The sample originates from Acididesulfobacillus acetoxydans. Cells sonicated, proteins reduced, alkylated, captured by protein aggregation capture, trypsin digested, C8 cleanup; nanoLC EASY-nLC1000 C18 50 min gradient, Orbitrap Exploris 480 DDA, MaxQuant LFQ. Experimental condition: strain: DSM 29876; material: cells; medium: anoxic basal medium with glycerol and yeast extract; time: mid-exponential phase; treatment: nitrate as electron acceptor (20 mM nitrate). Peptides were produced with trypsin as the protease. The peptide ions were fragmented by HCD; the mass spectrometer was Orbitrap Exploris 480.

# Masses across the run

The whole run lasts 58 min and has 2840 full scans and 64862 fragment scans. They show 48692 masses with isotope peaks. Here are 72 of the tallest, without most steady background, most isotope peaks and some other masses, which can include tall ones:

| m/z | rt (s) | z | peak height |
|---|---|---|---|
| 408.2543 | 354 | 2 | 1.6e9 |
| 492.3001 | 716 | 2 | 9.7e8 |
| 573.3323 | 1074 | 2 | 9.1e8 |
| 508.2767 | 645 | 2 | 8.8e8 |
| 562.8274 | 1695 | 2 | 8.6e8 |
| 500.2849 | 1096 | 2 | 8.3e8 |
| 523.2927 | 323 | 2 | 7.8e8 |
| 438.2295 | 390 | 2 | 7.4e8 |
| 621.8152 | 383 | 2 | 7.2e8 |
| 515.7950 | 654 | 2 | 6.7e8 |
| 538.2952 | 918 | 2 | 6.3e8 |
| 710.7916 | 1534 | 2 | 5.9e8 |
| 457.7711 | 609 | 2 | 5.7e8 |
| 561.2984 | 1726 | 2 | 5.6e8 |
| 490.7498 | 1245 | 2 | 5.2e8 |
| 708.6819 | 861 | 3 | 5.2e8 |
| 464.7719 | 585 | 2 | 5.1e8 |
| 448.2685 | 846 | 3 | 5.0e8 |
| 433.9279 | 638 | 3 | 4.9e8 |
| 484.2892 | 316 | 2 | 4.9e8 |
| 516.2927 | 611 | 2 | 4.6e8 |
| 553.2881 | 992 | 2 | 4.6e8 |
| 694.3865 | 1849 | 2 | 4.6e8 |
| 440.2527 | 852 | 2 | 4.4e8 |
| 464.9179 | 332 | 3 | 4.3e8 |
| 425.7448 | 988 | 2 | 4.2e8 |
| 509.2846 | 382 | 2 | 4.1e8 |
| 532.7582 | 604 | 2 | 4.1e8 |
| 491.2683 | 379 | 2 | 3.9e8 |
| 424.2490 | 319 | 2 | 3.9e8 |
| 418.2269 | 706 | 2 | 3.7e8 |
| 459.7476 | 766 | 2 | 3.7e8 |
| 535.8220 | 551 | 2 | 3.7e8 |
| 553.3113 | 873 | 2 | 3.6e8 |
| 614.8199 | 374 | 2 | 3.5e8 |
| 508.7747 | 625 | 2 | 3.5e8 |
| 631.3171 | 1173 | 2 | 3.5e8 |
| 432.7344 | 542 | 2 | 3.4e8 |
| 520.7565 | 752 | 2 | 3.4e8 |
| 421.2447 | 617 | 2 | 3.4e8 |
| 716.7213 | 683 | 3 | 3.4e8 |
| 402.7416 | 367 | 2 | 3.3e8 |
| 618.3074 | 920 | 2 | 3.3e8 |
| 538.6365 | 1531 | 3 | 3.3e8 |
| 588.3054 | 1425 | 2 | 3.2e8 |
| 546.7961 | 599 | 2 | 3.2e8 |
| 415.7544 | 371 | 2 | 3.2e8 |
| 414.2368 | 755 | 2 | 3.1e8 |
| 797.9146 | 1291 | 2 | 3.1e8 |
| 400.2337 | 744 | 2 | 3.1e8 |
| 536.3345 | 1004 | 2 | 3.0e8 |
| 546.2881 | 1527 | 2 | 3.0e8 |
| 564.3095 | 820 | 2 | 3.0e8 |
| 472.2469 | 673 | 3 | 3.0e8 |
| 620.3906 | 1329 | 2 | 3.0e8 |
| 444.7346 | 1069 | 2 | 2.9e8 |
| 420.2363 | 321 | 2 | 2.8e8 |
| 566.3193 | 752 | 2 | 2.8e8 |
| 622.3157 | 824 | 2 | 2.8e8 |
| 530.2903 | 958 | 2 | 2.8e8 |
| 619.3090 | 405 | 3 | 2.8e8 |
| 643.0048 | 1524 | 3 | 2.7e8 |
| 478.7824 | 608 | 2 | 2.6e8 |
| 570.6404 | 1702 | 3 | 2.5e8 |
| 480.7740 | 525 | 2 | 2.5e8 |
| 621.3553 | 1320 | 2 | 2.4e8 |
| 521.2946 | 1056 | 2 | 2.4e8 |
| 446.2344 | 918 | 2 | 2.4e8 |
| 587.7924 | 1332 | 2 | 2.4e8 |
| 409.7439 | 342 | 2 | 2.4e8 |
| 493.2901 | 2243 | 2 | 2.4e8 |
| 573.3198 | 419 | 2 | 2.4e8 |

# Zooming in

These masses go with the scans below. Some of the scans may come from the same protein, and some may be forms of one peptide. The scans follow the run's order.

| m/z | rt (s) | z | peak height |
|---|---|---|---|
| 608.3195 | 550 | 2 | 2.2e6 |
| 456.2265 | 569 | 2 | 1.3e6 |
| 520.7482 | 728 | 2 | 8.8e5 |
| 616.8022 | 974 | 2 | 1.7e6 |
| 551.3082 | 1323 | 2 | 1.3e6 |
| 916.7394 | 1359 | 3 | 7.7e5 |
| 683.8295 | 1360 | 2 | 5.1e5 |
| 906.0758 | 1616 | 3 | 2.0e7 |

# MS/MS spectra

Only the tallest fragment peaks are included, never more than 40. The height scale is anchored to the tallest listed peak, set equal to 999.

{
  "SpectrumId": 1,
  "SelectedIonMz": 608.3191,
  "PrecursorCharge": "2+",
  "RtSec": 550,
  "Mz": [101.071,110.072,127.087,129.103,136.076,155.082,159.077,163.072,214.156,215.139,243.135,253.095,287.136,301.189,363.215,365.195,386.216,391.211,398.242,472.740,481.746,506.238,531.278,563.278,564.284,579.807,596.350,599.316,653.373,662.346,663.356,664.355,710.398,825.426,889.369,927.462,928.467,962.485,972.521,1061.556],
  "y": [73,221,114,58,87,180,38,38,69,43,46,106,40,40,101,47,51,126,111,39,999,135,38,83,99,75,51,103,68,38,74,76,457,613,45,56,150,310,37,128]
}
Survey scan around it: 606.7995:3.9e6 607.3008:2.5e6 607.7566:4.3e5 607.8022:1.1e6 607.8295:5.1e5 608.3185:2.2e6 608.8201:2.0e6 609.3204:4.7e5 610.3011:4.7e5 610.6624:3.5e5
Identified fragments: 481.75 y10++, 825.43 y9, 710.40 y8, 962.49 y10, 110.07 immonium H, 155.08 b2, 506.24 b5, 1061.56 y11, 391.21 b4, 127.09 a2, 253.10 int HD, 599.32 prec-H2O++, 363.22 a4, 579.81 y12++, 653.37 y7, 386.22 y4, 596.35 y6, 472.74 b11++, 531.28 y11++
What it could be:
1. GPVHDGGPLGGPR (prob. 0.99)

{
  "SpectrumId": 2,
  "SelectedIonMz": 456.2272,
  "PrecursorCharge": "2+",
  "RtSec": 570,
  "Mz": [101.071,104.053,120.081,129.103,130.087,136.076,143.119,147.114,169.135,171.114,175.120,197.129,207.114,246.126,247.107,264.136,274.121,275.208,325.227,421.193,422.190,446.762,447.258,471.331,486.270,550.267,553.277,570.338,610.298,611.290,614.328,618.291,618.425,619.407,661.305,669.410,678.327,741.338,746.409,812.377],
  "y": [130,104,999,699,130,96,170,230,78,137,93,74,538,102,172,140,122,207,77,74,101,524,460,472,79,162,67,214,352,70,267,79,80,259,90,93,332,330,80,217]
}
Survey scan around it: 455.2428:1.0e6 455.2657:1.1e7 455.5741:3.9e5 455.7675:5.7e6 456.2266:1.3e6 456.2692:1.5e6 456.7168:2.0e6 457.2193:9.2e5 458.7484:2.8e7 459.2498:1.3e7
Identified fragments: 610.30 y5, 741.34 y6, 812.38 y7, 143.12 a2, 171.11 b2, 104.05 immonium M, 136.08 immonium Y, 175.12 y1, 553.28 y4
What it could be:
1. VAMGYTNR (prob. 0.99)

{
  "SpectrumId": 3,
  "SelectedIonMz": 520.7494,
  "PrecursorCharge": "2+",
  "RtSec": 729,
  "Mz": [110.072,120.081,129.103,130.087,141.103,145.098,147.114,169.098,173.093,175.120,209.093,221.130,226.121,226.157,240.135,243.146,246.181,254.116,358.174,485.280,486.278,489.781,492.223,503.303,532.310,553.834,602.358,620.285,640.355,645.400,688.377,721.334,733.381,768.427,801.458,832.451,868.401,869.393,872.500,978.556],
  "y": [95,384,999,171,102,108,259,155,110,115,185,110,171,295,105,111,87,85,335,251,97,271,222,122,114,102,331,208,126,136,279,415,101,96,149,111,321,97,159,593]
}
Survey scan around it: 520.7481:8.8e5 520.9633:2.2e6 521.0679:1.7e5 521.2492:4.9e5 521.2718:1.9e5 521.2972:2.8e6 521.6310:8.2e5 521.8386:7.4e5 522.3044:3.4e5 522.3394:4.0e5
Identified fragments: 721.33 y6, 120.08 immonium F, 868.40 y7, 492.22 y4, 620.29 y5, 175.12 y1, 173.09 b2, 145.10 a2
What it could be:
1. ATFTQGMER (prob. 0.99)
Likely interfering peptide: NKDPKPLQHWAVK [z=3] - 147.11 y1, 243.15 b2, 246.18 y2, 358.17 b3, 503.30 y4, 640.36 y5, 978.56 y8

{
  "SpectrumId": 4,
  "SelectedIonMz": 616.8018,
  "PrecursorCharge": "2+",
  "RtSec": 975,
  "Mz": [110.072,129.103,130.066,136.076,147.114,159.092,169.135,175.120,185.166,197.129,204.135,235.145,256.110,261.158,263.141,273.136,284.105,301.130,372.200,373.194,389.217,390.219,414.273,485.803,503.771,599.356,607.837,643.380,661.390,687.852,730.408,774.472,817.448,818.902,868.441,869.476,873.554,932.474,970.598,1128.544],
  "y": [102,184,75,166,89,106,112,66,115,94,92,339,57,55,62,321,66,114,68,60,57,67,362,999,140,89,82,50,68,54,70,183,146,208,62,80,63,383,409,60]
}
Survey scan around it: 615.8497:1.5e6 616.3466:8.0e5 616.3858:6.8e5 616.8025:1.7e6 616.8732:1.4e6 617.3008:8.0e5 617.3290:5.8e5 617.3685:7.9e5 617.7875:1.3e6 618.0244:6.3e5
Identified fragments: 932.47 y9, 414.27 y4, 273.14 a2, 129.10 y1-H2O, 817.45 y8, 301.13 b2, 159.09 immonium W, 204.14 y2, 147.11 y1, 730.41 y7, 284.11 b2-NH3, 643.38 y6
What it could be:
1. NWDSSTQPLGK (prob. 0.99)

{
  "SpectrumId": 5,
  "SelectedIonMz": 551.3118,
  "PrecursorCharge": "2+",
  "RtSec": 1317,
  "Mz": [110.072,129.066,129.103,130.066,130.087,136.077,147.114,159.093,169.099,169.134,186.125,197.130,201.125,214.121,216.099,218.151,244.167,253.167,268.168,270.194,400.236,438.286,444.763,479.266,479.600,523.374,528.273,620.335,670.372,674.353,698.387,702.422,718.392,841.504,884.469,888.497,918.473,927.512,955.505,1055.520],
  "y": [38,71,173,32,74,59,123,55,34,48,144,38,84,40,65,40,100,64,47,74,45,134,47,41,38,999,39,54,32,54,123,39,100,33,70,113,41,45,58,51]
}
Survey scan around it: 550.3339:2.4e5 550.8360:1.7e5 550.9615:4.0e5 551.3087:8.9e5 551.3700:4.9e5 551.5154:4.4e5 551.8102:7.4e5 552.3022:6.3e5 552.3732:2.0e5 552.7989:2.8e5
Identified fragments: 129.10 y1-H2O, 186.13 a2, 147.11 y1, 888.50 y8, 244.17 y2, 130.09 y1-NH3, 955.51 b9, 674.35 y6, 214.12 b2
What it could be:
1. NVTIIAMDPK (prob. 0.55)
2. ADRLLEWAK (prob. 0.20)

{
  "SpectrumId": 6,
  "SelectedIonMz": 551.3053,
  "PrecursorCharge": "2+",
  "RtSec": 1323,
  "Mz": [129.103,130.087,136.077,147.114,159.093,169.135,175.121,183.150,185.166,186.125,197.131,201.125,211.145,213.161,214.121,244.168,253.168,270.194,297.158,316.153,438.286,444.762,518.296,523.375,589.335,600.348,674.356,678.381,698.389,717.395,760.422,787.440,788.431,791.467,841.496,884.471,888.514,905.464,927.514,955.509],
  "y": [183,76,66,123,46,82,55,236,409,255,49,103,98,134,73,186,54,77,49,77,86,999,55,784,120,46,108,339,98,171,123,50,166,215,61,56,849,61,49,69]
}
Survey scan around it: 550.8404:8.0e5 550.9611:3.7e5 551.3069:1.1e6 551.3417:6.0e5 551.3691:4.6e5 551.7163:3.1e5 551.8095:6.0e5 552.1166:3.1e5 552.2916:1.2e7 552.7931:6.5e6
Identified fragments: 186.13 a2, 244.17 y2, 129.10 y1-H2O, 147.11 y1, 674.36 y6, 130.09 y1-NH3, 214.12 b2, 955.51 b9, 787.44 y7, 297.16 b3-H2O
What it could be:
1. NVTIIAMDPK (prob. 0.90)
Likely interfering peptide: SDLAQALTER [z=2] - 175.12 y1, 316.15 b3, 518.30 y4, 589.34 y5, 717.40 y6, 788.43 y7

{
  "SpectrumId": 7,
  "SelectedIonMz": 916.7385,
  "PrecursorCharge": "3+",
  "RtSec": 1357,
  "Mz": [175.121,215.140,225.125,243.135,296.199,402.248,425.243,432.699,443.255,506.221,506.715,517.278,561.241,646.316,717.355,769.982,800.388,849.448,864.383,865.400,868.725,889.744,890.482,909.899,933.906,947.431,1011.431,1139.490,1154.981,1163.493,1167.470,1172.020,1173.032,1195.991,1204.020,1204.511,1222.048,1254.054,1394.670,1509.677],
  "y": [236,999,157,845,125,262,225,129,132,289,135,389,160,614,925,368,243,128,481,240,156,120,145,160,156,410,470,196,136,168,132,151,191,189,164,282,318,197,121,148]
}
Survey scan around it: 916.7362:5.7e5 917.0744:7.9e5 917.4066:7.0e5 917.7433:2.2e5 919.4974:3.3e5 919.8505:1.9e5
Identified fragments: 215.14 a2, 717.36 y6, 243.14 b2, 646.32 y5, 864.38 y7, 1011.43 y8, 947.43 y8-CH4SO, 517.28 y4, 506.22 y8++, 402.25 y3, 175.12 y1, 425.24 b4-H2O, 1139.49 y9, 1204.02 y20++, 561.24 y9-H2O++, 225.13 b2-H2O, 933.91 b16-H2O++, 443.26 b4, 432.70 y7++
What it could be:
1. ELVTWTHPANDEDTQM(ox)M(ox)AEDNLR (prob. 0.99)

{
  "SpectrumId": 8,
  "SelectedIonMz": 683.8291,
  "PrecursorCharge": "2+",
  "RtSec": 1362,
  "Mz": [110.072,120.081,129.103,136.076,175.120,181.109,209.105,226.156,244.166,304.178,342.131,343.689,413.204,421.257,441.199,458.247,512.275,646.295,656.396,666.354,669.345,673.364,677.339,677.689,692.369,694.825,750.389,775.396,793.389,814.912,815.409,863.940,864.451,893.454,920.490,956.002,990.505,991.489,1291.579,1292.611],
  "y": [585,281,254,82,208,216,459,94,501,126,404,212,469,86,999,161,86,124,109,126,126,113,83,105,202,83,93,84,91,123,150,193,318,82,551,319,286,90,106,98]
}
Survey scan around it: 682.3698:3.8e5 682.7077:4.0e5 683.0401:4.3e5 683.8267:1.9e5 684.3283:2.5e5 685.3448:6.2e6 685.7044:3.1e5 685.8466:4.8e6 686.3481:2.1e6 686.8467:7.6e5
Identified fragments: 990.51 y9, 120.08 immonium F, 175.12 y1, 673.36 y6, 136.08 immonium Y, 893.45 y8
What it could be:
1. FNDPGYLNVDGR (prob. 0.90)

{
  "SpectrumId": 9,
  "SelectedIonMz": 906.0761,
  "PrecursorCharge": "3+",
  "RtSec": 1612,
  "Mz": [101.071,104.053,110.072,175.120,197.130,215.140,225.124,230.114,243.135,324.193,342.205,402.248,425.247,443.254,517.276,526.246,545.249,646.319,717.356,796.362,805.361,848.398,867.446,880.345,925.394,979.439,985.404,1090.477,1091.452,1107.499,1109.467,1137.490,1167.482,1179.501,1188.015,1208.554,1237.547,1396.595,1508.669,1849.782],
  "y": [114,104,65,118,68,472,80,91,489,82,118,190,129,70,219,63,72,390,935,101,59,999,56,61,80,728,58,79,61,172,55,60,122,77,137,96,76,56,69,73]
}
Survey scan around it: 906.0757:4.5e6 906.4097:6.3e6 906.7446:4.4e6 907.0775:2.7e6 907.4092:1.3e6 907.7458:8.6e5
Compared with scan 7, the neutral mass is about 31.99 Da lighter. The peaks in common include scan 7's b2, b4, y1, y3, y4, y5 and y6. Shifted by that mass, divided by the ion's charge: that scan's y8 to 979.44, y9 to 1107.50, y20++ to 1188.02.
Identified fragments: 848.40 y7, 717.36 y6, 979.44 y8, 243.14 b2, 215.14 a2, 646.32 y5, 517.28 y4, 402.25 y3, 1107.50 y9, 1188.02 y20++, 425.25 b4-H2O, 175.12 y1, 342.21 b3, 101.07 immonium Q, 104.05 immonium M, 796.36 b14-H2O++, 1208.55 y10, 230.11 int TQ, 324.19 b3-H2O, 225.12 b2-H2O, 925.39 y16++, 1090.48 y9-NH3, 1179.50 y20-NH3++, 1237.55 y21++, 1849.78 y16, 545.25 y9-H2O++, 443.25 b4, 1508.67 b13, 110.07 immonium H, 526.25 int TWTH, 1137.49 y19++, 805.36 b14++, 985.40 y17-NH3++, 867.45 b7
What it could be:
1. ELVTWTHPANDEDTQMMAEDNLR (prob. 0.99)

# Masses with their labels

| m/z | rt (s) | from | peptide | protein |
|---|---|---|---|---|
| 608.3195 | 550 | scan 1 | GPVHDGGPLGGPR | Penicillin binding protein transpeptidase domain (A0A8S0X5R9) |
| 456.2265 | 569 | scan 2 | VAMGYTNR | Stage 0 sporulation protein A homolog (A0A8S0XBP4) |
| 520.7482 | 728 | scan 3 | ATFTQGMER | Penicillin binding protein transpeptidase domain (A0A8S0X5R9) |
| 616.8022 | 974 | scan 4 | NWDSSTQPLGK | Penicillin binding protein transpeptidase domain (A0A8S0X5R9) |
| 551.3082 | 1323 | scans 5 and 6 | NVTIIAMDPK | Penicillin binding protein transpeptidase domain (A0A8S0X5R9) |
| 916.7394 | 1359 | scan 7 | ELVTWTHPANDEDTQM(ox)M(ox)AEDNLR | CoB--CoM heterodisulfide reductase 1 iron-sulfur subunit A (A0A8S0W1S7) |
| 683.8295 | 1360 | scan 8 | FNDPGYLNVDGR | Penicillin binding protein transpeptidase domain (A0A8S0X5R9) |
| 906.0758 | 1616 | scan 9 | ELVTWTHPANDEDTQMMAEDNLR | CoB--CoM heterodisulfide reductase 1 iron-sulfur subunit A (A0A8S0W1S7) |

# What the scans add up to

- Scans 1, 3, 4, 6 and 8: 5 peptides of Penicillin binding protein transpeptidase domain (DEACI_2550, A0A8S0X5R9). These scans cover residues 255-264, 325-336, 340-359 and 550-562 of its 672 residues. Scan 5 may belong here too.